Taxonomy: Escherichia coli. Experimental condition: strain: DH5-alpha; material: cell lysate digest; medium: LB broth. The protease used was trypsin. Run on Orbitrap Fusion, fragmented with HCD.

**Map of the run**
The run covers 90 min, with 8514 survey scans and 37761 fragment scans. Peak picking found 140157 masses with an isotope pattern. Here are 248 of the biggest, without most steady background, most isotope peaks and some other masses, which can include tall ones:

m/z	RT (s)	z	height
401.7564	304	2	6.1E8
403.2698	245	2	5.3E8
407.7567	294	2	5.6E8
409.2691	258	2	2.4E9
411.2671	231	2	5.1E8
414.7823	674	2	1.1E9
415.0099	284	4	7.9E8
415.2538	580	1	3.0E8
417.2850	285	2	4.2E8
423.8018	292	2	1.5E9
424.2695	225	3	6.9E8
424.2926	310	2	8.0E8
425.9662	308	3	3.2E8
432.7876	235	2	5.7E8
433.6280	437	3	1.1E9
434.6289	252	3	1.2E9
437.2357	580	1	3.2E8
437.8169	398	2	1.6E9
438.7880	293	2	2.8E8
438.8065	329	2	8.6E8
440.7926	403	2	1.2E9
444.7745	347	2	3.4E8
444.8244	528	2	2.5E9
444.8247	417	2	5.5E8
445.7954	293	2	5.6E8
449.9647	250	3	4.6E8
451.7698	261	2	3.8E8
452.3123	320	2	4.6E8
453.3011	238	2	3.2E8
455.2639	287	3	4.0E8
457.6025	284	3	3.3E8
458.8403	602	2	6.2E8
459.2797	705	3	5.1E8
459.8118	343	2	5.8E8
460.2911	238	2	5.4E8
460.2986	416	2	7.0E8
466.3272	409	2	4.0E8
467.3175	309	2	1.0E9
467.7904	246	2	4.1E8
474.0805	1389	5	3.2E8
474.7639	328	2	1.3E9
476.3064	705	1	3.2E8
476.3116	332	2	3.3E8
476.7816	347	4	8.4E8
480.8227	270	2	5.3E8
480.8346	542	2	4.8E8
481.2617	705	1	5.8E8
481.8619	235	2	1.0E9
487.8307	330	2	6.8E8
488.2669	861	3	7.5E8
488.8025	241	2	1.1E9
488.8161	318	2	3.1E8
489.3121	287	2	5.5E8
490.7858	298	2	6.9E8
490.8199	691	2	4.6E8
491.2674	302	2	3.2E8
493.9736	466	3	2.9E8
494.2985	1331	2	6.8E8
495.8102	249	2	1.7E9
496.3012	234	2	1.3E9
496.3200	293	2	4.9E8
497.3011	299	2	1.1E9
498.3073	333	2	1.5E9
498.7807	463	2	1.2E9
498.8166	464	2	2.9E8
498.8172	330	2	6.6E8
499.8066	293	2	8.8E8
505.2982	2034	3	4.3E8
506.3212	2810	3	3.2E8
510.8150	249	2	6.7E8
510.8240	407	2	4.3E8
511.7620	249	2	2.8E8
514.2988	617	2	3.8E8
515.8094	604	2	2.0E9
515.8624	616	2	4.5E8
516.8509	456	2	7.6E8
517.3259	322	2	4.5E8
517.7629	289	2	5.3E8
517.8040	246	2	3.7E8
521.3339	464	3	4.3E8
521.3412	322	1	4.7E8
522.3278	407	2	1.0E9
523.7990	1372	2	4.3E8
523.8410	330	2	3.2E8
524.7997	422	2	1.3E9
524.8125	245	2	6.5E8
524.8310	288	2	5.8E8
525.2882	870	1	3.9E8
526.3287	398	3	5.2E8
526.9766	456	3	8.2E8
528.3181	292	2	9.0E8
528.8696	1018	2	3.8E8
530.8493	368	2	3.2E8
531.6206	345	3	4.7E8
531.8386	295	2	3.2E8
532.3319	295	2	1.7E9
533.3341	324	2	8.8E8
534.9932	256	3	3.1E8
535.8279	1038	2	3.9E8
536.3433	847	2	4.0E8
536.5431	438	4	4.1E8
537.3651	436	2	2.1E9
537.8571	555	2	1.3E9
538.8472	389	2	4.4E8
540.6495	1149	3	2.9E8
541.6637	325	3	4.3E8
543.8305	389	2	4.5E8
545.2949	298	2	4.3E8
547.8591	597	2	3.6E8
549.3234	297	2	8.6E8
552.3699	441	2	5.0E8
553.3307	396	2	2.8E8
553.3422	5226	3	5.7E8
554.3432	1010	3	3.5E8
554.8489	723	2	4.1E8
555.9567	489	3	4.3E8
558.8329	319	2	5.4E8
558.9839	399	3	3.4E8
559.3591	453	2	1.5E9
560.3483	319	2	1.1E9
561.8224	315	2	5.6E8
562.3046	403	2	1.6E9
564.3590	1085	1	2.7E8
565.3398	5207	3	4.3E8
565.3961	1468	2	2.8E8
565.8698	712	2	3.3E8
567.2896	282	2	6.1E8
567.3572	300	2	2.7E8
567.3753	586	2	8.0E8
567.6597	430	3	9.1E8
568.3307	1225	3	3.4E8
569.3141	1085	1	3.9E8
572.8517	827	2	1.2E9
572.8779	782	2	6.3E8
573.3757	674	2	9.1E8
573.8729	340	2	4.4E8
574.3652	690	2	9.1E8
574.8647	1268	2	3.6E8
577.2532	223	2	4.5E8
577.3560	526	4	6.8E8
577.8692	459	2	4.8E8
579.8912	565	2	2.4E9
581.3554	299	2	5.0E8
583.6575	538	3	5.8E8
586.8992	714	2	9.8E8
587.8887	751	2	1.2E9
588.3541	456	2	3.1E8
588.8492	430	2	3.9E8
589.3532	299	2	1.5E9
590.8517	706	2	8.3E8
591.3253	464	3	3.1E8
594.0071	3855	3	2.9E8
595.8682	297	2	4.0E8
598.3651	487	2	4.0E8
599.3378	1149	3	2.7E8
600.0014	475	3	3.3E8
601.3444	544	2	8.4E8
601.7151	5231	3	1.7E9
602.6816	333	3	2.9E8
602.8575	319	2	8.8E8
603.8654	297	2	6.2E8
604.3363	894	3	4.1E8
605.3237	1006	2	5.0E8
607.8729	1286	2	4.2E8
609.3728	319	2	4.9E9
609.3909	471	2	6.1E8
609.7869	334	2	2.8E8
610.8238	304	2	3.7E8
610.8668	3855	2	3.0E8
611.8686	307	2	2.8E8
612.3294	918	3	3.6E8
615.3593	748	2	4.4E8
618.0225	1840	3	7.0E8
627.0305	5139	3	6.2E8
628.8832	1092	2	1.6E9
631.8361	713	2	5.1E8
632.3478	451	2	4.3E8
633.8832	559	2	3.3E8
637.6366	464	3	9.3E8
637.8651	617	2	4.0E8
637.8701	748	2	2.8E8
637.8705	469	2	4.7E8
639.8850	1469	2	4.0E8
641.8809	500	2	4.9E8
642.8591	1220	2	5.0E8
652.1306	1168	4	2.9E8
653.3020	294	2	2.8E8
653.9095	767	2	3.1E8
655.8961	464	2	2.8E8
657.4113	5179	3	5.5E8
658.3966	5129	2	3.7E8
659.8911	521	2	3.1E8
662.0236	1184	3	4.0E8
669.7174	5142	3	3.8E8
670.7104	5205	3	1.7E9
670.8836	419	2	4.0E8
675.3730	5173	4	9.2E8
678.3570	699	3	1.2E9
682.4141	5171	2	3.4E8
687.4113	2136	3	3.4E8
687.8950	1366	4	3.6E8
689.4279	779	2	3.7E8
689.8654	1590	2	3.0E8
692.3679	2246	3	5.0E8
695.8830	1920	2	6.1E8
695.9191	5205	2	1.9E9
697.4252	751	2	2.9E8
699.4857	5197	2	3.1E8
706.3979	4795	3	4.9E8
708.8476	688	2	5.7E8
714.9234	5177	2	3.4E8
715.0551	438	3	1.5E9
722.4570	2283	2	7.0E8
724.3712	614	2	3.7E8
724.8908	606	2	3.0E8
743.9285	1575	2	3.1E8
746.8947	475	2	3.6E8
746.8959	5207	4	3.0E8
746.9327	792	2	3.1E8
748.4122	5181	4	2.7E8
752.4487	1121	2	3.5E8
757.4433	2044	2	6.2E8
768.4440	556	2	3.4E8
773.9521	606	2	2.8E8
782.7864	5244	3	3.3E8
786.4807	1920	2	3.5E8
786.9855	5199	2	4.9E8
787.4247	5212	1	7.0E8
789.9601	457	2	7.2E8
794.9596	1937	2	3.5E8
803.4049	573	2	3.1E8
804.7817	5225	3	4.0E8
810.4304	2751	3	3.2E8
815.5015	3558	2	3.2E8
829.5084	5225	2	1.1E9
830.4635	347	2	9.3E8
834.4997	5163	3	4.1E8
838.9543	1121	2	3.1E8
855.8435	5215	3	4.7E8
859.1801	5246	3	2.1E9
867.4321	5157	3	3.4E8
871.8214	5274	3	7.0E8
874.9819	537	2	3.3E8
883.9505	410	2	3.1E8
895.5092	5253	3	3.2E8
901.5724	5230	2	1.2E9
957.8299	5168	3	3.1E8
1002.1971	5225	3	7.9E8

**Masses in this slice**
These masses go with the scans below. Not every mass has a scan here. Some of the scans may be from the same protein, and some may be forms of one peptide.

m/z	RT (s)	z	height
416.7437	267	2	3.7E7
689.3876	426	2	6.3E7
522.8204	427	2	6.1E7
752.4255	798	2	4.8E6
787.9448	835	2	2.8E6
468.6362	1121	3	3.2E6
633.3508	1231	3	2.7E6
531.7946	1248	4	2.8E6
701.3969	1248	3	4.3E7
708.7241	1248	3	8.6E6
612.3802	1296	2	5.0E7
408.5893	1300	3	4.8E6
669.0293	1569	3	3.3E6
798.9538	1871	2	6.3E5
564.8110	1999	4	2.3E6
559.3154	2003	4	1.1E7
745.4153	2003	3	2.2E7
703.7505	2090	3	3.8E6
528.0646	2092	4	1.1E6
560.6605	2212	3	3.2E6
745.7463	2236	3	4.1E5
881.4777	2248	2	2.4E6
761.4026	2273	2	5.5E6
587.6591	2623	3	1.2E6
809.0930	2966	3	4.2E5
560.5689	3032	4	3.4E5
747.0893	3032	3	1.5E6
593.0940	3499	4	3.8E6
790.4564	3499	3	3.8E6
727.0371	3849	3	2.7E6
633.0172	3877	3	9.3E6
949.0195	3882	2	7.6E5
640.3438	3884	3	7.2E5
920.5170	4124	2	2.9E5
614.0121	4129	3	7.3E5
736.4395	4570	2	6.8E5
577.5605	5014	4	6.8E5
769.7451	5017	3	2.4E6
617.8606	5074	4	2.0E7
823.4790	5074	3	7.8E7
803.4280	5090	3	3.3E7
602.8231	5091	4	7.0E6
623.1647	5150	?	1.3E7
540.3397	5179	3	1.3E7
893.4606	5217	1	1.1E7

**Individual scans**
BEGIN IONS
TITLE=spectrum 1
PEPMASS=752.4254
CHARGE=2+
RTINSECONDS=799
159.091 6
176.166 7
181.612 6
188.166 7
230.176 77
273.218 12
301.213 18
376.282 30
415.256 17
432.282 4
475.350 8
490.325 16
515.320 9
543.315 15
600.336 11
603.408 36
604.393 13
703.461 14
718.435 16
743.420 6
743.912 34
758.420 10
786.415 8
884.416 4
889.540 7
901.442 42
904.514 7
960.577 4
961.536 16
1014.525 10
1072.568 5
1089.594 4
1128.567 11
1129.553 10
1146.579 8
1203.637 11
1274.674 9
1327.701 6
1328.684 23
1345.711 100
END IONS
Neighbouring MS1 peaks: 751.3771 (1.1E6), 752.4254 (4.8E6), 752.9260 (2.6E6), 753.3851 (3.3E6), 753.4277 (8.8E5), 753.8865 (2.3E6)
Annotated peaks:
376.282: y1
490.325: y2
603.408: y3
718.435: y4
904.514: y5
961.536: y6
1089.594: y7
1203.637: y8
301.213: b1
415.256: b2
543.315: b3
600.336: b4
786.415: b5
901.442: b6
1014.525: b7
1128.567: b8
1072.568: y7-17
884.416: b6-17
273.218: a1
515.320: a3
758.420: a5
743.420: precursor-18^2
743.912: precursor-17^2
159.091: imm(W)
Possible sequences:
* [+229.1629]-ANQGWDLNK[+229.1629] | 0.99
From: D-galactose/methyl-galactoside binding periplasmic protein MglB (mglB, P0AEE5)

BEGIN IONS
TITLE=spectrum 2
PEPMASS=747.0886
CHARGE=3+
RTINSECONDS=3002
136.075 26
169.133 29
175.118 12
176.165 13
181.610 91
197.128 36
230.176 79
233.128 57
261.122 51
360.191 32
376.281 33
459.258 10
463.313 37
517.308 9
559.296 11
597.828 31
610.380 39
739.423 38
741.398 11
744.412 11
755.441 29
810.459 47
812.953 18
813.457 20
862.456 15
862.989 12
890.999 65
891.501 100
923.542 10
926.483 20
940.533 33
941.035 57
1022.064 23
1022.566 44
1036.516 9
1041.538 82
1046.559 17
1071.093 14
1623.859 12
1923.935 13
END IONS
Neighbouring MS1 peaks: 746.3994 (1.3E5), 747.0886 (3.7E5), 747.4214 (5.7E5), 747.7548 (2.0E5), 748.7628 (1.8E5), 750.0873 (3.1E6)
Annotated peaks:
376.281: y1
463.313: y2
610.380: y3
739.423: y4
810.459: y5
923.542: y6
755.441: y9^2
812.953: y10^2
890.999: y12^2
940.533: y13^2
1022.064: y14^2
197.128: b2
360.191: b3
459.258: b4
169.133: a2
136.075: imm(Y)
813.457: y10^2 13C
891.501: y12^2 13C
941.035: y13^2 13C
1022.566: y14^2 13C
Possible sequences:
* VPYVGVDK[+229.1629]DNLAEFSK[+229.1629] | 0.99
From: D-galactose/methyl-galactoside binding periplasmic protein MglB (mglB, P0AEE5)

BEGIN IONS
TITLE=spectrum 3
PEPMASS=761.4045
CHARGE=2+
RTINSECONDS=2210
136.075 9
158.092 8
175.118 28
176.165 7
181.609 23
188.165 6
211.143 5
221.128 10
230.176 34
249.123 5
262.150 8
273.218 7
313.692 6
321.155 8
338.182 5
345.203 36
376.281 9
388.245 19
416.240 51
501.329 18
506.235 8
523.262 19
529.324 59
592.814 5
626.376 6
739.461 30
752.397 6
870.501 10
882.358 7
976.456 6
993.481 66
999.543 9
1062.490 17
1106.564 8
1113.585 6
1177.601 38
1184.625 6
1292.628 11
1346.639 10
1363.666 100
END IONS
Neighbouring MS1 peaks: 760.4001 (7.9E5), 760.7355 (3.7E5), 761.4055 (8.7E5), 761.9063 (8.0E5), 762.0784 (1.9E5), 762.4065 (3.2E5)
Annotated peaks:
175.118: y1
338.182: y2
523.262: y4
993.481: y8
1106.564: y9
1177.601: y10
345.203: b1
416.240: b2
529.324: b3
626.376: b4
739.461: b5
870.501: b6
999.543: b7
1113.585: b8
1184.625: b9
158.092: y1-17
321.155: y2-17
506.235: y4-17
976.456: y8-17
388.245: a2
501.329: a3
752.397: precursor-18^2
211.143: int. LP
136.075: imm(Y)
Possible sequences:
* [+229.1629]-DALPLMENAYR | 0.99
From: Outer membrane protein assembly factor BamD (bamD, P0AC04)

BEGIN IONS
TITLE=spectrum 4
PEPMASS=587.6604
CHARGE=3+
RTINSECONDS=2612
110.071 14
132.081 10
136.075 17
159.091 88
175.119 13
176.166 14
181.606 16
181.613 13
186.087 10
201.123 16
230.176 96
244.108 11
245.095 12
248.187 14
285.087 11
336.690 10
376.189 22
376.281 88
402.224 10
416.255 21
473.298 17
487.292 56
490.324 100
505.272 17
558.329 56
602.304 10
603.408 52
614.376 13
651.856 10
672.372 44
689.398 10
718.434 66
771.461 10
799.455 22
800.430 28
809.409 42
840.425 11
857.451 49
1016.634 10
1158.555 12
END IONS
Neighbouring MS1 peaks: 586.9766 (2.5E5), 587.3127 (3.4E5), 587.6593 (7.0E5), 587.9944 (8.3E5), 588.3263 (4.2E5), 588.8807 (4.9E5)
Against scan 1, this peptide measures about 257.12 Da heavier. Shared peaks include that scan's y1, y2, y3 and y4. Shifted by that mass: that scan's b1 to 558.329 (b3 here), b2 to 672.372 (b4 here), b3 to 800.430 (b5 here), b4 to 857.451 (b6 here), b6 to 1158.555 (b8 here).
Annotated peaks:
376.281: y1
490.324: y2
603.408: y3
718.434: y4
416.255: b1
487.292: b2
558.329: b3
672.372: b4
800.430: b5
857.451: b6
1158.555: b8
473.298: y2-17
840.425: b6-17
186.087: int. AN
244.108: int. GW
159.091: imm(W)
Possible sequences:
* [+229.1629]-WAANQGWDLNK[+229.1629] | 0.99
From: D-galactose/methyl-galactoside binding periplasmic protein MglB (mglB, P0AEE5)

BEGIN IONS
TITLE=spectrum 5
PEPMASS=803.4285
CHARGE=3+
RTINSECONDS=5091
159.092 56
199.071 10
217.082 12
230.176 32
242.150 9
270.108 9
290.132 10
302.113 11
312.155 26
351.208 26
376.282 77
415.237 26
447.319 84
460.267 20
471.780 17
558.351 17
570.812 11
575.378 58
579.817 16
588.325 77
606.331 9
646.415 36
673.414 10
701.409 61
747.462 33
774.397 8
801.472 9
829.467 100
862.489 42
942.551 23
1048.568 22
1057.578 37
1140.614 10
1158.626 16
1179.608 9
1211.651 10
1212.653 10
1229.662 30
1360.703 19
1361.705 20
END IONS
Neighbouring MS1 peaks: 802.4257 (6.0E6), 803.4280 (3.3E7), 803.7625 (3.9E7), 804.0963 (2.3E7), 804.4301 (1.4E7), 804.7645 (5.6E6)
Annotated peaks:
376.282: y1
447.319: y2
575.378: y3
646.415: y4
747.462: y5
862.489: y6
1048.568: y7
1179.608: y8
460.267: b2
588.325: b3
701.409: b4
829.467: b5
942.551: b6
1057.578: b7
1158.626: b8
1229.662: b9
1360.703: b10
558.351: y3-17
1140.614: b8-18
1211.651: b9-18
1212.653: b9-17
673.414: a4
801.472: a5
199.071: int. DT-18
217.082: int. DT
242.150: int. QL
302.113: int. WD
159.092: imm(W)
1361.705: b10 13C
Possible sequences:
* [+229.1629]-TEQLQLDTAMWDTAQAK[+229.1629] | 0.99
From: D-galactose/methyl-galactoside binding periplasmic protein MglB (mglB, P0AEE5)

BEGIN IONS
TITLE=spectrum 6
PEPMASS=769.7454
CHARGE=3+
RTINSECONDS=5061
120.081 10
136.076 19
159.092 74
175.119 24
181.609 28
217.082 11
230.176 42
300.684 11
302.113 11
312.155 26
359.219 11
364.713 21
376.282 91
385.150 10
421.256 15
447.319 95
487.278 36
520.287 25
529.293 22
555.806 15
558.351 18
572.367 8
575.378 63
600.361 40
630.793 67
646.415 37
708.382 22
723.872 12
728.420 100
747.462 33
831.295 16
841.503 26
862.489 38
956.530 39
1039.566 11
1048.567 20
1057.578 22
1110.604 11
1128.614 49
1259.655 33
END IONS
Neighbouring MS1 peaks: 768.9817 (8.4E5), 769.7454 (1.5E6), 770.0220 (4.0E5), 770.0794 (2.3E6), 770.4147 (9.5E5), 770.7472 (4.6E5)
Against scan 5, the neutral mass is about 101.05 Da lighter. The peaks in common include scan 5's y1, y2, y3, y4, y5, y6 and y7. Shifted by that mass: that scan's b2 to 359.219 (b1 here), b3 to 487.278 (b2 here), b4 to 600.361 (b3 here), b5 to 728.420 (b4 here), b6 to 841.503 (b5 here).
Annotated peaks:
376.282: y1
447.319: y2
575.378: y3
646.415: y4
747.462: y5
862.489: y6
1048.567: y7
359.219: b1
487.278: b2
600.361: b3
728.420: b4
841.503: b5
956.530: b6
1057.578: b7
1128.614: b8
1259.655: b9
558.351: y3-17
1039.566: b7-18
1110.604: b8-18
572.367: a3
217.082: int. DT
302.113: int. WD
159.092: imm(W)
Possible sequences:
* [+229.1629]-EQLQLDTAMWDTAQAK[+229.1629] | 0.99
From: D-galactose/methyl-galactoside binding periplasmic protein MglB (mglB, P0AEE5)

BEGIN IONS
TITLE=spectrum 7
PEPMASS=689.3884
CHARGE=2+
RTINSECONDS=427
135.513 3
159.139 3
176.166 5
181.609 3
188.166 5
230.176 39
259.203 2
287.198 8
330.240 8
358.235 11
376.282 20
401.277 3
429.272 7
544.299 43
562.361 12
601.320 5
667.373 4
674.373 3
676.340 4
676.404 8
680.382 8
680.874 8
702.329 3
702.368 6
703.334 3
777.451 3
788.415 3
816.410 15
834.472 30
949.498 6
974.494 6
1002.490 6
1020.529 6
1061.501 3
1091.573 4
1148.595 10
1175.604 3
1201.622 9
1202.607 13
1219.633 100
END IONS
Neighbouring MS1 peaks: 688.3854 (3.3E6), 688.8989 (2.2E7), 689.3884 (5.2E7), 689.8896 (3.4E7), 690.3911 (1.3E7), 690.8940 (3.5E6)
Annotated peaks:
376.282: y1
562.361: y2
676.404: y3
777.451: y4
834.472: y5
949.498: y6
1020.529: y7
1091.573: y8
287.198: b1
358.235: b2
429.272: b3
544.299: b4
601.320: b5
702.368: b6
816.410: b7
1002.490: b8
259.203: a1
330.240: a2
401.277: a3
674.373: a6
788.415: a7
974.494: a8
680.382: precursor-18^2
680.874: precursor-17^2
Possible sequences:
* [+229.1629]-GAADGTNWK[+229.1629] | 0.99
From: D-galactose/methyl-galactoside binding periplasmic protein MglB (mglB, P0AEE5)

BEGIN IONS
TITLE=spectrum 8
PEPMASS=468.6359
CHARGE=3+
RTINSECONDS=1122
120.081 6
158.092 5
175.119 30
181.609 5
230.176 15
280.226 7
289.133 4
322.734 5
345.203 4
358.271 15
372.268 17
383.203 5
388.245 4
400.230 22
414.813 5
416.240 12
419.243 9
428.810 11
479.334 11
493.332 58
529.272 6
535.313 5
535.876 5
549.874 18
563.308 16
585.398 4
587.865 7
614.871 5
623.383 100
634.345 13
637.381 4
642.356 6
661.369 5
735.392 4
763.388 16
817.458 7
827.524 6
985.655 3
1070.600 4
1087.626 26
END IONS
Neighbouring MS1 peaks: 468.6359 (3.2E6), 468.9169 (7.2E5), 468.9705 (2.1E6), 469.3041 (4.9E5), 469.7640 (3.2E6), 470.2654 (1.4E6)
Annotated peaks:
175.119: y1
419.243: y3
661.369: y5
817.458: y7
322.734: b2^2
372.268: b3^2
428.810: b4^2
985.655: b5
493.332: b5^2
549.874: b6^2
158.092: y1-17
289.133: y2-17
400.230: y7-18^2
Possible sequences:
* [+229.1629]-K[+229.1629]GVIELMR | 0.99
From: Beta sliding clamp (dnaN, P0A990)

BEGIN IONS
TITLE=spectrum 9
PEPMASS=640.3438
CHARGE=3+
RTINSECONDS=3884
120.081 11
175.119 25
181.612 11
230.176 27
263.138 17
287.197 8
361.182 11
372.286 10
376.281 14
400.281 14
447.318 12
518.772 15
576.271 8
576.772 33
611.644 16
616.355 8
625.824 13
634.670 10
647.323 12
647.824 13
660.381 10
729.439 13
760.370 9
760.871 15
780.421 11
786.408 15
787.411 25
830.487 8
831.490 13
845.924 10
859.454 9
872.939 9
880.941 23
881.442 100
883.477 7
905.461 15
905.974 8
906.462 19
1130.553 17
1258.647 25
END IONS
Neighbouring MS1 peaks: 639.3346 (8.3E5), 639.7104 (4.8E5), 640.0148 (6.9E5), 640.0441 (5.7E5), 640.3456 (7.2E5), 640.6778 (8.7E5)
Annotated peaks: -
Possible sequences: no reliable match

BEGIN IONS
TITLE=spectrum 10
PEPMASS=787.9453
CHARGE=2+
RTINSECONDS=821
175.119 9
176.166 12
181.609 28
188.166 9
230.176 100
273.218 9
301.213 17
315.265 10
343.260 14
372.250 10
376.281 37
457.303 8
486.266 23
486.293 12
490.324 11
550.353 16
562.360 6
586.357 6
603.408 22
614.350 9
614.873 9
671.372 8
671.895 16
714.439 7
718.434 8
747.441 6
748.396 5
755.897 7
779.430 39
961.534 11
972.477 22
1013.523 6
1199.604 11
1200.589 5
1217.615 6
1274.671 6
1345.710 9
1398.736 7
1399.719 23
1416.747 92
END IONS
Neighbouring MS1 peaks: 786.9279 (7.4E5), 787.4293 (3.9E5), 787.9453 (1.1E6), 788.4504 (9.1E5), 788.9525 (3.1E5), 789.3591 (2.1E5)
Relative to scan 1, the neutral mass is about 71.04 Da heavier. The peaks in common include scan 1's b1, y1, y2, y3, y4 and y6. Shifted by that mass: that scan's b2 to 486.293 (b3 here), b3 to 614.350 (b4 here), b4 to 671.372 (b5 here), b6 to 972.477 (b7 here), b8 to 1199.604 (b9 here).
Annotated peaks:
376.281: y1
490.324: y2
603.408: y3
718.434: y4
961.534: y6
1274.671: y9
301.213: b1
372.250: b2
486.293: b3
614.350: b4
671.372: b5
972.477: b7
1199.604: b9
273.218: a1
586.357: a4
779.430: precursor-17^2
Possible sequences:
* [+229.1629]-AANQGWDLNK[+229.1629] | 0.99
From: D-galactose/methyl-galactoside binding periplasmic protein MglB (mglB, P0AEE5)

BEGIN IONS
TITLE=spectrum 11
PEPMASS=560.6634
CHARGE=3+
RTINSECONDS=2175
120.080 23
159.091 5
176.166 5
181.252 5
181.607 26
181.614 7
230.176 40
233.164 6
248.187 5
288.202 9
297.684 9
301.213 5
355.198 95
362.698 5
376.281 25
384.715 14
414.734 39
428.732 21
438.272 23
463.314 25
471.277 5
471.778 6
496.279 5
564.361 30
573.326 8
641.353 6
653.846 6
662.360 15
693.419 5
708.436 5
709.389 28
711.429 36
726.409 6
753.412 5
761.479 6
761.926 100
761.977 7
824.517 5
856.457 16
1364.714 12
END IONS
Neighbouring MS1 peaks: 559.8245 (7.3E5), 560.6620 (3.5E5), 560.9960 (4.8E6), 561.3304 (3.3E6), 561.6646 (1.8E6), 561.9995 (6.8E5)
Annotated peaks:
376.281: y1
463.314: y2
564.361: y3
711.429: y4
824.517: y5
301.213: b1
438.272: b2
297.684: b4^2
709.389: b5
355.198: b5^2
856.457: b6
428.732: b6^2
693.419: y4-18
120.080: imm(F)
Possible sequences:
* [+229.1629]-AHVGDFIFTSK[+229.1629] | 0.99
From: Beta sliding clamp (dnaN, P0A990)

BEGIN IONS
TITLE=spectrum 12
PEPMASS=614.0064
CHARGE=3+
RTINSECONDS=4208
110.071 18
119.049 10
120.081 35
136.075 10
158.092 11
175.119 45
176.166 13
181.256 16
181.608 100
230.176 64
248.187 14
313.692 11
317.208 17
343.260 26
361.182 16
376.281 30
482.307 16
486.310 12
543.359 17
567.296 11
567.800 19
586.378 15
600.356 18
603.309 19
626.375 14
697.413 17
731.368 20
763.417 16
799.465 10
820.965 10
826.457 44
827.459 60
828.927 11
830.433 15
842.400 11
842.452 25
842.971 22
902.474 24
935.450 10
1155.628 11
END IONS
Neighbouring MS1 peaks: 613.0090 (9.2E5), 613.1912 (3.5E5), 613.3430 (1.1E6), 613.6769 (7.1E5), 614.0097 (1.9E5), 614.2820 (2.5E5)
Annotated peaks:
175.119: y1
361.182: y3
603.309: y5
731.368: y6
830.433: y7
343.260: b1
626.375: b4
697.413: b5
826.457: b6
158.092: y1-17
Possible sequences:
* [+229.1629]-LPEGAEIAVQLEGER | 0.99
From: Beta sliding clamp (dnaN, P0A990)

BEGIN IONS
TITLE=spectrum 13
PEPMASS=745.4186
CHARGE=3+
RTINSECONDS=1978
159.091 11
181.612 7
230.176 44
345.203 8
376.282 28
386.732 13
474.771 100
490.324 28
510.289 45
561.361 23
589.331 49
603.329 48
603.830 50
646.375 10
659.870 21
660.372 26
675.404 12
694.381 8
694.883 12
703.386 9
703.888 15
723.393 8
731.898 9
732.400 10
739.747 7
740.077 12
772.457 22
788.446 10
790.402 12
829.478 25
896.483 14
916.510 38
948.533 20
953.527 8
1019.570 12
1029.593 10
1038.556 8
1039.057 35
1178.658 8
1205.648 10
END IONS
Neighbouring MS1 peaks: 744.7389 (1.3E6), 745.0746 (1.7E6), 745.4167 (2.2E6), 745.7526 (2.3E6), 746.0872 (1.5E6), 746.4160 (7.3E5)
Annotated peaks:
376.282: y1
490.324: y2
561.361: y3
675.404: y4
772.457: y5
386.732: y5^2
829.478: y6
916.510: y7
1029.593: y8
345.203: b1
948.533: b4
474.771: b4^2
1019.570: b5
510.289: b5^2
1205.648: b6
603.329: b6^2
659.870: b7^2
703.386: b8^2
731.898: b9^2
694.381: b8-18^2
694.883: b8-17^2
723.393: b9-17^2
739.747: precursor-17^3
159.091: imm(W)
603.830: b6^2 13C
660.372: b7^2 13C
703.888: b8^2 13C
732.400: b9^2 13C
740.077: precursor-17^3 13C
Possible sequences:
* [+229.1629]-DK[+229.1629]MDAWLSGPNANK[+229.1629] | 0.99
From: D-galactose/methyl-galactoside binding periplasmic protein MglB (mglB, P0AEE5)

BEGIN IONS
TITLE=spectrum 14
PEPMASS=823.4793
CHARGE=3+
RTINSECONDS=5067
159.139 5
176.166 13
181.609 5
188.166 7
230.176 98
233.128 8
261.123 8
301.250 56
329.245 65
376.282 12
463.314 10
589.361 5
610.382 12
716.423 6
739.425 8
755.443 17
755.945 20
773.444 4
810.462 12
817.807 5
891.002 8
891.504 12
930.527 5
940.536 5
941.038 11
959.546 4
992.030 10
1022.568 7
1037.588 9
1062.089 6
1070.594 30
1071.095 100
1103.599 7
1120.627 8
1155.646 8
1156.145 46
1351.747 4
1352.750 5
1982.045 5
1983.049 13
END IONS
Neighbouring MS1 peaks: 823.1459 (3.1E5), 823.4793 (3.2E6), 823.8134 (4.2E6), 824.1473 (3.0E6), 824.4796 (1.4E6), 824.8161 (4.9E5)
Against scan 2, the neutral mass is about 229.17 Da heavier. Recurring here: scan 2's y1, y2, y3, y4, y5, y9^2, y12^2 and y13^2. Shifted by that mass: scan 2's b3 to 589.361.
Annotated peaks:
376.282: y1
463.314: y2
610.382: y3
739.425: y4
810.462: y5
1037.588: y7
755.443: y9^2
891.002: y12^2
940.536: y13^2
1070.594: y15^2
329.245: b1
589.361: b3
959.546: b7
716.423: b9^2
773.444: b10^2
1062.089: y15-17^2
301.250: a1
817.807: precursor-17^3
755.945: y9^2 13C
891.504: y12^2 13C
Possible sequences:
* [+229.1629]-VPYVGVDK[+229.1629]DNLAEFSK[+229.1629] | 0.99
From: D-galactose/methyl-galactoside binding periplasmic protein MglB (mglB, P0AEE5)

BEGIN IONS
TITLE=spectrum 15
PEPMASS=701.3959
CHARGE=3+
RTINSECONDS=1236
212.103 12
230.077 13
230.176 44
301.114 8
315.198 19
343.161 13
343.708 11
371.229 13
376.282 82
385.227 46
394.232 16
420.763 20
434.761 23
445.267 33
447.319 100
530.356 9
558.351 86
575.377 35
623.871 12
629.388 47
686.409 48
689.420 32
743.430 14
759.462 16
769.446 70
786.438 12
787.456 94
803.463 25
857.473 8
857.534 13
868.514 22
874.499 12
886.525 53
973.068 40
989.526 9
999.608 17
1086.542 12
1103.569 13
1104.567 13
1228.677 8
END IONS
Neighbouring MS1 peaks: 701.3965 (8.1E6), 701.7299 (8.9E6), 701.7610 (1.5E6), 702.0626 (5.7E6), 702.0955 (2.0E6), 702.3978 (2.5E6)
Annotated peaks:
376.282: y1
447.319: y2
575.377: y3
689.420: y4
803.463: y5
874.499: y6
989.526: y7
1103.569: y8
445.267: b3
558.351: b4
629.388: b5
686.409: b6
787.456: b7
886.525: b8
999.608: b9
1228.677: b11
786.438: y5-17
857.473: y6-17
1086.542: y8-17
769.446: b7-18
868.514: b8-18
530.356: a4
759.462: a7
230.077: int. ND
301.114: int. NDA
343.161: int. LND
371.229: int. GTVL
1104.567: y8 13C
Possible sequences:
* [+229.1629]-SGALAGTVLNDANNQAK[+229.1629] | 0.99
From: D-galactose/methyl-galactoside binding periplasmic protein MglB (mglB, P0AEE5)

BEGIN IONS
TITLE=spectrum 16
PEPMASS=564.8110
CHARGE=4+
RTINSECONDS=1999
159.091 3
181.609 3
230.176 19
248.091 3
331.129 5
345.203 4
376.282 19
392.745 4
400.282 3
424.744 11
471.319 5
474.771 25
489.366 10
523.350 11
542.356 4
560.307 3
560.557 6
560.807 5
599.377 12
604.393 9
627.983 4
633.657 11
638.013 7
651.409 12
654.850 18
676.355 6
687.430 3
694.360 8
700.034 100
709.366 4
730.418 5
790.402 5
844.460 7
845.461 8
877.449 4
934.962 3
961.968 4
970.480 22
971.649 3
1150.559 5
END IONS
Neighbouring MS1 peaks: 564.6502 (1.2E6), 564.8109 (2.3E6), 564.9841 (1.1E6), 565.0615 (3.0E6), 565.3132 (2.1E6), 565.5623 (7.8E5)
Annotated peaks: -
Possible sequences: no reliable match

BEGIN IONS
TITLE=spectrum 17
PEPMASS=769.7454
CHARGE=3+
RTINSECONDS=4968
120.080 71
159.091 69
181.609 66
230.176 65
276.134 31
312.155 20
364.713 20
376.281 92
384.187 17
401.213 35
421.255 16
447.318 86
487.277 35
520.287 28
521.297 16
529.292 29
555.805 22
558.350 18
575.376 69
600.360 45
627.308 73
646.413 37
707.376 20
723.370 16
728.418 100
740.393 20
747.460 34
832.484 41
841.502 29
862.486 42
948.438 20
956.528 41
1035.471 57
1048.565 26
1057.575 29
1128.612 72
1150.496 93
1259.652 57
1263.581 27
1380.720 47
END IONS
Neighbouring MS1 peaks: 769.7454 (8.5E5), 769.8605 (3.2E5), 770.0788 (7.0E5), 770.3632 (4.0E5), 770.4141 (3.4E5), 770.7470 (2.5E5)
The same precursor as scan 6, but 2 min earlier. Recurring here: that scan's b9, y1, y2, y3, y4, y5, y6 and y7.
Annotated peaks:
376.281: y1
447.318: y2
575.376: y3
646.413: y4
747.460: y5
862.486: y6
1048.565: y7
487.277: b2
600.360: b3
728.418: b4
841.502: b5
956.528: b6
1057.575: b7
1128.612: b8
1259.652: b9
558.350: y3-17
159.091: imm(W)
Possible sequences:
* [+229.1629]-EQLQLDTAMWDTAQAK[+229.1629] | 0.99
From: D-galactose/methyl-galactoside binding periplasmic protein MglB (mglB, P0AEE5)

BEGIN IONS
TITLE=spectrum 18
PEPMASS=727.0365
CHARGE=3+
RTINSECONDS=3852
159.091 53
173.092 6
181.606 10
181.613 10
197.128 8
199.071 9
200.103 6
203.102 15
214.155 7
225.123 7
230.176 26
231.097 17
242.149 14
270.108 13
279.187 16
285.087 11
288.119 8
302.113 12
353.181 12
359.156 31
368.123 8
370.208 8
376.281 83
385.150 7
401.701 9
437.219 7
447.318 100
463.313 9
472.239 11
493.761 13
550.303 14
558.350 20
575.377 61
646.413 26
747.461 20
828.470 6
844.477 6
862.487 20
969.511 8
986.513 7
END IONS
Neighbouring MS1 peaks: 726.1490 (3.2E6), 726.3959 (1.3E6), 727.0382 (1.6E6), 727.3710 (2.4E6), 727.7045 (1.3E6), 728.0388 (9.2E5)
Against scan 5, the neutral mass is about 229.18 Da lighter. The peaks in common include scan 5's y1, y2, y3, y4, y5 and y6. Moved by the same mass: that scan's b2 to 231.097, b3 to 359.156, b4 to 472.239.
Annotated peaks:
376.281: y1
447.318: y2
575.377: y3
646.413: y4
747.461: y5
862.487: y6
231.097: b2
359.156: b3
472.239: b4
558.350: y3-17
844.477: y6-18
203.102: a2
173.092: int. TA
200.103: int. AQ
214.155: int. QL-28
242.149: int. QL
270.108: int. DTA-18
288.119: int. DTA
302.113: int. WD
370.208: int. QLQ
159.091: imm(W)
Possible sequences:
* TEQLQLDTAMWDTAQAK[+229.1629] | 0.99
From: D-galactose/methyl-galactoside binding periplasmic protein MglB (mglB, P0AEE5)

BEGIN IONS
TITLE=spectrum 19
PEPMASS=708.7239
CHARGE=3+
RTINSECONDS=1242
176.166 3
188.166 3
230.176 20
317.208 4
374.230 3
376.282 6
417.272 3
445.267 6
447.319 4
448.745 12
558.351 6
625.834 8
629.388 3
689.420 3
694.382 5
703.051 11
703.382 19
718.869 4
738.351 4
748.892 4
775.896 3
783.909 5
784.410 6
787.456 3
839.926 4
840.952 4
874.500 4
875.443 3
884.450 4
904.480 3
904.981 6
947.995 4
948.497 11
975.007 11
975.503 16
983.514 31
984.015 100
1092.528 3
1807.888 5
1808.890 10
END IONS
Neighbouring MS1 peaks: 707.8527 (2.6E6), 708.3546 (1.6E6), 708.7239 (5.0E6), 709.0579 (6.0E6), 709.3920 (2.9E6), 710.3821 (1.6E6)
Against scan 15, the neutral mass is about 21.98 Da heavier. Shared peaks include that scan's b3, b4, b5, b7, y1, y2, y4 and y6.
Annotated peaks:
376.282: y1
447.319: y2
689.420: y4
874.500: y6
783.909: y13^2
904.480: y16^2
317.208: b1
374.230: b2
445.267: b3
558.351: b4
629.388: b5
787.456: b7
417.272: a3
703.051: precursor-17^3
703.382: precursor-17^3 13C
784.410: y13^2 13C
904.981: y16^2 13C
Possible sequences:
* [+229.1629]-SGALAGTVLNDANNQAK[+229.1629] with a sodium ion in place of a proton (+21.982 Da) (unlocalised) | 0.90
From: D-galactose/methyl-galactoside binding periplasmic protein MglB (mglB, P0AEE5)

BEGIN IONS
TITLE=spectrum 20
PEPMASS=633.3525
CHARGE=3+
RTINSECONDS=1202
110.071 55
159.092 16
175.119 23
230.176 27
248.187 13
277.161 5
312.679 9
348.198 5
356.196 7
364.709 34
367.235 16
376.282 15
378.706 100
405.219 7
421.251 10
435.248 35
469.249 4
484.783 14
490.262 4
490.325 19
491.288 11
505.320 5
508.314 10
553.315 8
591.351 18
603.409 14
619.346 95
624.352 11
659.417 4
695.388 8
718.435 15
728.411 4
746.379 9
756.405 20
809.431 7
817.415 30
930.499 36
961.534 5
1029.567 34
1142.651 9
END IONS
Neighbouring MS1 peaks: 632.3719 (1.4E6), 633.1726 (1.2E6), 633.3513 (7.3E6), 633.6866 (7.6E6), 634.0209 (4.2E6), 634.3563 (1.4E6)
Against scan 4, this peptide measures about 137.08 Da heavier. The peaks in common include scan 4's y1, y2, y3 and y4. Moved by the same mass: scan 4's b4 to 809.431 (b5 here).
Annotated peaks:
376.282: y1
490.325: y2
603.409: y3
718.435: y4
961.534: y6
367.235: b1
553.315: b2
277.161: b2^2
624.352: b3
312.679: b3^2
695.388: b4
348.198: b4^2
809.431: b5
405.219: b5^2
469.249: b6^2
110.071: imm(H)
159.092: imm(W)
Possible sequences:
* [+229.1629]-HWAANQGWDLNK[+229.1629] | 0.90
From: D-galactose/methyl-galactoside binding periplasmic protein MglB (mglB, P0AEE5)

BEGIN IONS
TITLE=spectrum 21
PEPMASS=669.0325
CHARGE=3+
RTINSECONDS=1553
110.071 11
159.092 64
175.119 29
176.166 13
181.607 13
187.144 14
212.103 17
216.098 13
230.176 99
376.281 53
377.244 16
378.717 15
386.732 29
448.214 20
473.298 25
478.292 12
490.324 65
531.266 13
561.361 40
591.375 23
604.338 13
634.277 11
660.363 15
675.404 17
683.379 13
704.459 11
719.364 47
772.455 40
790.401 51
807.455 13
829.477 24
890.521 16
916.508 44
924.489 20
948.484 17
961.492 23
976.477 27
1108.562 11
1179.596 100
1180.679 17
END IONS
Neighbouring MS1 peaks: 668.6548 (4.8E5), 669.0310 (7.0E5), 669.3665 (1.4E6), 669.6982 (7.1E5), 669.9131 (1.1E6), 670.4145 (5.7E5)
Against scan 13, this peptide measures about 229.16 Da lighter. Shared peaks include scan 13's y1, y2, y3, y4, y5, y5^2, y6 and y7. Moved by the same mass: scan 13's b4 to 719.364, b5 to 790.401, b6 to 976.477.
Annotated peaks:
376.281: y1
490.324: y2
561.361: y3
675.404: y4
772.455: y5
386.732: y5^2
829.477: y6
916.508: y7
473.298: b2
604.338: b3
719.364: b4
790.401: b5
976.477: b6
948.484: a6
212.103: int. PN
159.092: imm(W)
Possible sequences:
* DK[+229.1629]MDAWLSGPNANK[+229.1629] | 0.99
From: D-galactose/methyl-galactoside binding periplasmic protein MglB (mglB, P0AEE5)

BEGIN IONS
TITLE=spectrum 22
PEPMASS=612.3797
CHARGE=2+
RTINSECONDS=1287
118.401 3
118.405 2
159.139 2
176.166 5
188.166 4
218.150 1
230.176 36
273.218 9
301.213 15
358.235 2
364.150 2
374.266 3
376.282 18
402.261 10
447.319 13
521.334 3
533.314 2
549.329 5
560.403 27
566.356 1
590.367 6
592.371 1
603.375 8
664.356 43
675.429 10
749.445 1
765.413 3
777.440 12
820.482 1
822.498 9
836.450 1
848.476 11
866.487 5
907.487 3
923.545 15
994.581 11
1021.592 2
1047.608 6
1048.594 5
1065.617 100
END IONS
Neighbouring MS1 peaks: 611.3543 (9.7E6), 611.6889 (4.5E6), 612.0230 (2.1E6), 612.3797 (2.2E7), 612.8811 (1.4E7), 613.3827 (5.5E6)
Annotated peaks:
376.282: y1
447.319: y2
560.403: y3
675.429: y4
822.498: y5
923.545: y6
301.213: b1
402.261: b2
549.329: b3
664.356: b4
777.440: b5
848.476: b6
273.218: a1
374.266: a2
521.334: a3
749.445: a5
820.482: a6
603.375: precursor-18^2
Possible sequences:
* [+229.1629]-ATFDLAK[+229.1629] | 0.99
From: D-galactose/methyl-galactoside binding periplasmic protein MglB (mglB, P0AEE5)

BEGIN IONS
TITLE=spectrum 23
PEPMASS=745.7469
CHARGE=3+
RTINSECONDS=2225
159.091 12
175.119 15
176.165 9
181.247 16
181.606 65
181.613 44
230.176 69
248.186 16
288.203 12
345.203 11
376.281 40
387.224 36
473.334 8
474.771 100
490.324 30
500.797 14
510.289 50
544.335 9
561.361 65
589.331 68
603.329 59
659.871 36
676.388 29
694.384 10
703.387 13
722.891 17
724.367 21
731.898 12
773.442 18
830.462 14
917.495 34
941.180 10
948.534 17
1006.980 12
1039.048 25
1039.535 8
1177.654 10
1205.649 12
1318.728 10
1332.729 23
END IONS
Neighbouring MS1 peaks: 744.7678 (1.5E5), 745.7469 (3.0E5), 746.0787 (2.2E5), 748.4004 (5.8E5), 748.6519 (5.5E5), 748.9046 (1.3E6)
Against scan 13, this peptide measures about 0.98 Da heavier. The peaks in common include scan 13's b6, b6^2, b7^2, b8^2, b9^2, y1, y2 and y3. Moved by the same mass, divided by the ion's charge: scan 13's y4 to 676.388, y5 to 773.442, y5^2 to 387.224, y6 to 830.462, y7 to 917.495.
Annotated peaks:
376.281: y1
490.324: y2
561.361: y3
676.388: y4
773.442: y5
387.224: y5^2
830.462: y6
917.495: y7
345.203: b1
948.534: b4
474.771: b4^2
510.289: b5^2
1205.649: b6
603.329: b6^2
1318.728: b7
659.871: b7^2
703.387: b8^2
731.898: b9^2
544.335: y3-17
694.384: b8-18^2
722.891: b9-18^2
1177.654: a6
159.091: imm(W)
Possible sequences:
* [+229.1629]-DK[+229.1629]MDAWLSGPN[+0.9840]ANK[+229.1629] | 0.99
From: D-galactose/methyl-galactoside binding periplasmic protein MglB (mglB, P0AEE5)

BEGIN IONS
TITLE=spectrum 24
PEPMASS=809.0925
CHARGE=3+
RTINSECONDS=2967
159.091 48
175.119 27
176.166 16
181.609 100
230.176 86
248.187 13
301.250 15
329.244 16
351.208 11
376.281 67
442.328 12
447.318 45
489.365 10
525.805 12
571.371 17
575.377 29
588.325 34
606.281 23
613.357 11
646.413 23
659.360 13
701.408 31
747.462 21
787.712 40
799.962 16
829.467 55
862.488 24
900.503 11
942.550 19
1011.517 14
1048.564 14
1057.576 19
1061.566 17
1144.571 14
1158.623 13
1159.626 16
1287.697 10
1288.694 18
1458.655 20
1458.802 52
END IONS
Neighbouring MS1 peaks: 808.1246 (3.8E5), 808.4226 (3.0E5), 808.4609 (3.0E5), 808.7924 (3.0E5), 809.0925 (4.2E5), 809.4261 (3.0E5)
Annotated peaks:
376.281: y1
447.318: y2
575.377: y3
646.413: y4
747.462: y5
862.488: y6
1048.564: y7
588.325: b3
701.408: b4
829.467: b5
942.550: b6
1057.576: b7
1158.623: b8
159.091: imm(W)
1159.626: b8 13C
Possible sequences:
* [+229.1629]-TEQLQLDTAM[+15.9949]WDTAQAK[+229.1629] via the M+1 peak | 0.99
From: D-galactose/methyl-galactoside binding periplasmic protein MglB (mglB, P0AEE5)

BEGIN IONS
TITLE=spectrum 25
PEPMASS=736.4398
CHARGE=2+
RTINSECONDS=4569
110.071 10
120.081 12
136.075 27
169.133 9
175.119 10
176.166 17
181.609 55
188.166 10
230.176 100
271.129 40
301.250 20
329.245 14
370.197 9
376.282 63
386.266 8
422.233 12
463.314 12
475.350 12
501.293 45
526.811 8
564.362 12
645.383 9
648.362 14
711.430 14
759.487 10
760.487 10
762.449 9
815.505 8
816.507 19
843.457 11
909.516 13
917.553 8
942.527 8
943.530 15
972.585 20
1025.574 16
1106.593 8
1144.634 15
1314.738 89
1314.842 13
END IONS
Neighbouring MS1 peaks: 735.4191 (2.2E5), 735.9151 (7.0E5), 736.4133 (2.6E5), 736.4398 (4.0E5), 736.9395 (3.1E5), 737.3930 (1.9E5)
Against scan 11, the neutral mass is about 208.10 Da lighter. Recurring here: scan 11's y1, y2, y3 and y4. Shifted by that mass: scan 11's b5 to 501.293 (b3 here), b6 to 648.362 (b4 here).
Annotated peaks:
376.282: y1
463.314: y2
564.362: y3
711.430: y4
329.245: b1
386.266: b2
501.293: b3
648.362: b4
301.250: a1
120.081: imm(F)
Possible sequences:
* [+229.1629]-VGDFIFTSK[+229.1629] | 0.99
From: Beta sliding clamp (dnaN, P0A990)

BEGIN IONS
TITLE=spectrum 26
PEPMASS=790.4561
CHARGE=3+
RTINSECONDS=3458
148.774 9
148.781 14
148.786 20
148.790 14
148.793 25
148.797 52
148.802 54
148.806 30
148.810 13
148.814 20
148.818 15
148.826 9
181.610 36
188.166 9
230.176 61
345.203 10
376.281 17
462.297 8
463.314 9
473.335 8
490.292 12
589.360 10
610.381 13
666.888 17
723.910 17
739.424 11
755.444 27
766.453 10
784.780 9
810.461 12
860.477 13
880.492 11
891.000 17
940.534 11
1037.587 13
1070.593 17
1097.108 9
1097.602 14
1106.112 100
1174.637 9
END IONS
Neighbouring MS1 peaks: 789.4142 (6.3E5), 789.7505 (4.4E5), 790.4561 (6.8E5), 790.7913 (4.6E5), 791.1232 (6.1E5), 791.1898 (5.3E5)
Against scan 14, this peptide measures about 99.07 Da lighter. Shared peaks include scan 14's y2, y3, y4, y5, y7, y9^2, y12^2 and y13^2. Moved by the same mass, divided by the ion's charge: that scan's b3 to 490.292 (b2 here), b7 to 860.477 (b6 here), b9^2 to 666.888 (b8^2 here), b10^2 to 723.910 (b9^2 here).
Annotated peaks:
376.281: y1
463.314: y2
610.381: y3
739.424: y4
810.461: y5
1037.587: y7
755.444: y9^2
891.000: y12^2
940.534: y13^2
490.292: b2
589.360: b3
860.477: b6
666.888: b8^2
723.910: b9^2
880.492: b12^2
462.297: a2
784.780: precursor-17^3
Possible sequences:
* [+229.1629]-PYVGVDK[+229.1629]DNLAEFSK[+229.1629] | 0.99
From: D-galactose/methyl-galactoside binding periplasmic protein MglB (mglB, P0AEE5)

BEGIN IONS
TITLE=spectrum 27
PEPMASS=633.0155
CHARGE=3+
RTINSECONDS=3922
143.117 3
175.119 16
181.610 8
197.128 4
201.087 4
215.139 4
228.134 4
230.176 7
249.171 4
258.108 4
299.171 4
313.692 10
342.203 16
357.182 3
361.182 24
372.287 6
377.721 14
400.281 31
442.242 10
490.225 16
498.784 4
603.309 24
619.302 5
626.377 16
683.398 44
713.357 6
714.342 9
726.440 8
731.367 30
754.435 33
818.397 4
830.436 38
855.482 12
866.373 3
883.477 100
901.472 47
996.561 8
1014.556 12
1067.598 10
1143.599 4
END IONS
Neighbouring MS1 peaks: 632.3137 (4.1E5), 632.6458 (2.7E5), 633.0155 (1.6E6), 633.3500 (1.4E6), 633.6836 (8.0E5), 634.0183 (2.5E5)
Relative to scan 12, the neutral mass is about 57.03 Da heavier. Recurring here: that scan's y1, y3, y5, y6 and y7. Moved by the same mass: that scan's b4 to 683.398 (b5 here), b5 to 754.435 (b6 here), b6 to 883.477 (b7 here).
Annotated peaks:
175.119: y1
361.182: y3
490.225: y4
603.309: y5
731.367: y6
830.436: y7
901.472: y8
1014.556: y9
1143.599: y10
626.377: b4
683.398: b5
754.435: b6
883.477: b7
996.561: b8
1067.598: b9
713.357: y6-18
714.342: y6-17
357.182: y6-18^2
855.482: a7
201.087: int. AE
228.134: int. VQ
258.108: int. EGA
299.171: int. AVQ
Possible sequences:
* [+229.1629]-GLPEGAEIAVQLEGER | 0.99
From: Beta sliding clamp (dnaN, P0A990)

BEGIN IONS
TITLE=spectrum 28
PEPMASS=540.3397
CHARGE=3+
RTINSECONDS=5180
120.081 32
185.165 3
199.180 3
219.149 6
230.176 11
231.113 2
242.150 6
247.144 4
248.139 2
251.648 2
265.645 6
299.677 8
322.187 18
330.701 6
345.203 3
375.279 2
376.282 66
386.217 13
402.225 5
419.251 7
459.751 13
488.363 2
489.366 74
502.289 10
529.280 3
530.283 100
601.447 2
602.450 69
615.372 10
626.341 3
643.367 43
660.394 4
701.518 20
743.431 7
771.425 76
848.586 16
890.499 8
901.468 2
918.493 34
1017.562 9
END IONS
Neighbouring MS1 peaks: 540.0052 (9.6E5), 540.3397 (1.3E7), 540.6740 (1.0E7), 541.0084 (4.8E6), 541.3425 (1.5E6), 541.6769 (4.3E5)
Annotated peaks:
376.282: y1
489.366: y2
602.450: y3
701.518: y4
848.586: y5
345.203: b1
402.225: b2
530.283: b3
643.367: b4
771.425: b5
918.493: b6
1017.562: b7
626.341: b4-17
901.468: b6-17
502.289: a3
615.372: a4
743.431: a5
890.499: a6
242.150: int. QI
120.081: imm(F)
Possible sequences:
* [+229.1629]-DGQIQFVLLK[+229.1629] | 0.99
From: D-galactose/methyl-galactoside binding periplasmic protein MglB (mglB, P0AEE5)

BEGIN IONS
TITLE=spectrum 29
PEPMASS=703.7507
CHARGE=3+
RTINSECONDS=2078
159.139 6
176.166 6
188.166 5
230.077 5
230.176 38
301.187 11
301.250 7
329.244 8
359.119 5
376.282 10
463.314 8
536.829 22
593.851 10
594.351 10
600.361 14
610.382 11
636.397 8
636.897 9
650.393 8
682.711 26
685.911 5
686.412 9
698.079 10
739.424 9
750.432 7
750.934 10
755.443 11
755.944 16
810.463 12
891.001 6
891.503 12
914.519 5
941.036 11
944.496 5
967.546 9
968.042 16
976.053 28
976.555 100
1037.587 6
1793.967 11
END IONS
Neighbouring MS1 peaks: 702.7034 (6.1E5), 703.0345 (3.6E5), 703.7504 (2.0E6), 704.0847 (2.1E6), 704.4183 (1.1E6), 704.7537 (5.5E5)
Relative to scan 2, the neutral mass is about 130.01 Da lighter. The peaks in common include that scan's y1, y2, y3, y4, y5, y9^2 and y12^2. Moved by the same mass: scan 2's b4 to 329.244 (b1 here).
Annotated peaks:
376.282: y1
463.314: y2
610.382: y3
739.424: y4
810.463: y5
1037.587: y7
755.443: y9^2
891.001: y12^2
329.244: b1
600.361: b4
536.829: b6^2
593.851: b7^2
650.393: b8^2
685.911: b9^2
750.432: b10^2
301.250: a1
698.079: precursor-17^3
594.351: b7^2 13C
750.934: b10^2 13C
755.944: y9^2 13C
891.503: y12^2 13C
Possible sequences:
* [+229.1629]-VGVDK[+229.1629]DNLAEFSK[+229.1629] | 0.99
From: D-galactose/methyl-galactoside binding periplasmic protein MglB (mglB, P0AEE5)

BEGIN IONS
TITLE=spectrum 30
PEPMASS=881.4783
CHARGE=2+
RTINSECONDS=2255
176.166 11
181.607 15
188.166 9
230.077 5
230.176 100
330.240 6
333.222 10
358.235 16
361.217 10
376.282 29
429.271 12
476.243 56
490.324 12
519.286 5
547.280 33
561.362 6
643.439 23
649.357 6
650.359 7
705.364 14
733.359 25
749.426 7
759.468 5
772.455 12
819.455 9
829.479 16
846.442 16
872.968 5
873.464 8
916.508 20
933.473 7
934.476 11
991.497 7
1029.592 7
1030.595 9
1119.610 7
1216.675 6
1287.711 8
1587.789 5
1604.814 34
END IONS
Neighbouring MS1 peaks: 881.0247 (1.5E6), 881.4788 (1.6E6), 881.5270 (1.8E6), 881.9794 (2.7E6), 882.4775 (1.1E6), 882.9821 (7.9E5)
Relative to scan 21, the neutral mass is about 243.13 Da lighter. The peaks in common include that scan's y1, y2, y3, y5, y6 and y7. Shifted by that mass: that scan's b5 to 547.280 (b3 here), b6 to 733.359 (b4 here).
Annotated peaks:
376.282: y1
490.324: y2
561.362: y3
772.455: y5
829.479: y6
916.508: y7
1029.592: y8
361.217: b1
476.243: b2
547.280: b3
733.359: b4
846.442: b5
933.473: b6
333.222: a1
519.286: a3
705.364: a4
872.968: precursor-17^2
873.464: precursor-17^2 13C
1030.595: y8 13C
Possible sequences:
* [+229.1629]-MDAWLSGPNANK[+229.1629] | 0.99
From: D-galactose/methyl-galactoside binding periplasmic protein MglB (mglB, P0AEE5)

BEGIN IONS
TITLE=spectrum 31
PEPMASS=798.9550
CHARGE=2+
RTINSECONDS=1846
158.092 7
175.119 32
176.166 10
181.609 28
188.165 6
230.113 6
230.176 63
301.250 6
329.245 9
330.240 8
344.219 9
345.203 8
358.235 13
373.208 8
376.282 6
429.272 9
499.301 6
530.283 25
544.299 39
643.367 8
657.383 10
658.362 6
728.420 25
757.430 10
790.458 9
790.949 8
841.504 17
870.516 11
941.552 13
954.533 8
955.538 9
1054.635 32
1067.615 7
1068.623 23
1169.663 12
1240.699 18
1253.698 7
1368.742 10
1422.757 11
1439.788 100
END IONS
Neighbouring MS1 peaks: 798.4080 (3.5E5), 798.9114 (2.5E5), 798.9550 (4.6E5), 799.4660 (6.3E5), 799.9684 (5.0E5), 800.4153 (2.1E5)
Annotated peaks:
175.119: y1
954.533: y9
1067.615: y10
1253.698: y12
344.219: b1
530.283: b3
643.367: b4
1422.757: b12
158.092: y1-17
955.538: y9 13C
Possible sequences:
* [+229.1629]-NADLPLAQAAIDR | 0.90
From: Outer membrane protein assembly factor BamD (bamD, P0AC04)

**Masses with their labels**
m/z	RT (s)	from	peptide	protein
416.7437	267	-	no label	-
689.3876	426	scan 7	[+229.1629]-GAADGTNWK[+229.1629]	mglB
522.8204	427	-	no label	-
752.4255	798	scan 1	[+229.1629]-ANQGWDLNK[+229.1629]	mglB
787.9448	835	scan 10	[+229.1629]-AANQGWDLNK[+229.1629]	mglB
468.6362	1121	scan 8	[+229.1629]-K[+229.1629]GVIELMR	dnaN
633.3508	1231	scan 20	[+229.1629]-HWAANQGWDLNK[+229.1629]	mglB
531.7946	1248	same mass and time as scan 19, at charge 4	[+229.1629]-SGALAGTVLNDANNQAK[+229.1629] plus a sodium ion in place of a proton (+21.982 Da), site not determined	mglB
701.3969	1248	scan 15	[+229.1629]-SGALAGTVLNDANNQAK[+229.1629]	mglB
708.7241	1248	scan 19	[+229.1629]-SGALAGTVLNDANNQAK[+229.1629] and a sodium ion in place of a proton (+21.982 Da), position not fixed by the fragments	mglB
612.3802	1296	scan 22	[+229.1629]-ATFDLAK[+229.1629]	mglB
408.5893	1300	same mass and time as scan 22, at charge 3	[+229.1629]-ATFDLAK[+229.1629]	mglB
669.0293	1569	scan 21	DK[+229.1629]MDAWLSGPNANK[+229.1629]	mglB
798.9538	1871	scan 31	[+229.1629]-NADLPLAQAAIDR	bamD
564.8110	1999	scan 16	no label	-
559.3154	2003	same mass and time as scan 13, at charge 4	[+229.1629]-DK[+229.1629]MDAWLSGPNANK[+229.1629]	mglB
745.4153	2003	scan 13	[+229.1629]-DK[+229.1629]MDAWLSGPNANK[+229.1629]	mglB
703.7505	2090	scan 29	[+229.1629]-VGVDK[+229.1629]DNLAEFSK[+229.1629]	mglB
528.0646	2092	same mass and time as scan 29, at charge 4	[+229.1629]-VGVDK[+229.1629]DNLAEFSK[+229.1629]	mglB
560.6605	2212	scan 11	[+229.1629]-AHVGDFIFTSK[+229.1629]	dnaN
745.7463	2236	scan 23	[+229.1629]-DK[+229.1629]MDAWLSGPN[+0.9840]ANK[+229.1629]	mglB
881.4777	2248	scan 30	[+229.1629]-MDAWLSGPNANK[+229.1629]	mglB
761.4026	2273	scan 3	[+229.1629]-DALPLMENAYR	bamD
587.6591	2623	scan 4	[+229.1629]-WAANQGWDLNK[+229.1629]	mglB
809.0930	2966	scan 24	[+229.1629]-TEQLQLDTAM[+15.9949]WDTAQAK[+229.1629] via the M+1 peak	mglB
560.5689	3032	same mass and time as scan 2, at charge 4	VPYVGVDK[+229.1629]DNLAEFSK[+229.1629]	mglB
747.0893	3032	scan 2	VPYVGVDK[+229.1629]DNLAEFSK[+229.1629]	mglB
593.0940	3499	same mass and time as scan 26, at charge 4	[+229.1629]-PYVGVDK[+229.1629]DNLAEFSK[+229.1629]	mglB
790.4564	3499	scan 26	[+229.1629]-PYVGVDK[+229.1629]DNLAEFSK[+229.1629]	mglB
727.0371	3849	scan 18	TEQLQLDTAMWDTAQAK[+229.1629]	mglB
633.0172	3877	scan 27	[+229.1629]-GLPEGAEIAVQLEGER	dnaN
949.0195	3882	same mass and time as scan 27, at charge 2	[+229.1629]-GLPEGAEIAVQLEGER	dnaN
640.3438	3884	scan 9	no label	-
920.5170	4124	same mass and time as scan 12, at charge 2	[+229.1629]-LPEGAEIAVQLEGER	dnaN
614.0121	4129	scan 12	[+229.1629]-LPEGAEIAVQLEGER	dnaN
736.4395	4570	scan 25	[+229.1629]-VGDFIFTSK[+229.1629]	dnaN
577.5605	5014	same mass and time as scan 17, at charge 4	[+229.1629]-EQLQLDTAMWDTAQAK[+229.1629]	mglB
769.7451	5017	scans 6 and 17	[+229.1629]-EQLQLDTAMWDTAQAK[+229.1629]	mglB
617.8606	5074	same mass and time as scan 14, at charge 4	[+229.1629]-VPYVGVDK[+229.1629]DNLAEFSK[+229.1629]	mglB
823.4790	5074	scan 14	[+229.1629]-VPYVGVDK[+229.1629]DNLAEFSK[+229.1629]	mglB
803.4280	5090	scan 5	[+229.1629]-TEQLQLDTAMWDTAQAK[+229.1629]	mglB
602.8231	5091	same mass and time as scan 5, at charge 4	[+229.1629]-TEQLQLDTAMWDTAQAK[+229.1629]	mglB
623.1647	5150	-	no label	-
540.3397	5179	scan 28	[+229.1629]-DGQIQFVLLK[+229.1629]	mglB
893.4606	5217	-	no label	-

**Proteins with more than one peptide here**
- Scans 1, 2, 4, 5, 6, 7, 10, 13, 14, 15, 17, 18, 19, 20, 21, 22, 23, 24, 26, 28, 29 and 30: 15 peptides of D-galactose/methyl-galactoside binding periplasmic protein MglB (mglB, P0AEE5). These scans cover residues 149-170, 196-226, 270-293, 300-308 and 316-331 of its 332 residues.
- Scans 3 and 31: 2 peptides of Outer membrane protein assembly factor BamD (bamD, P0AC04). These scans cover residues 82-94 and 213-223 of its 245 residues.
- Scans 8, 11, 12, 25 and 27: 5 peptides of Beta sliding clamp (dnaN, P0A990). These scans cover residues 81-96, 198-205 and 225-235 of its 366 residues.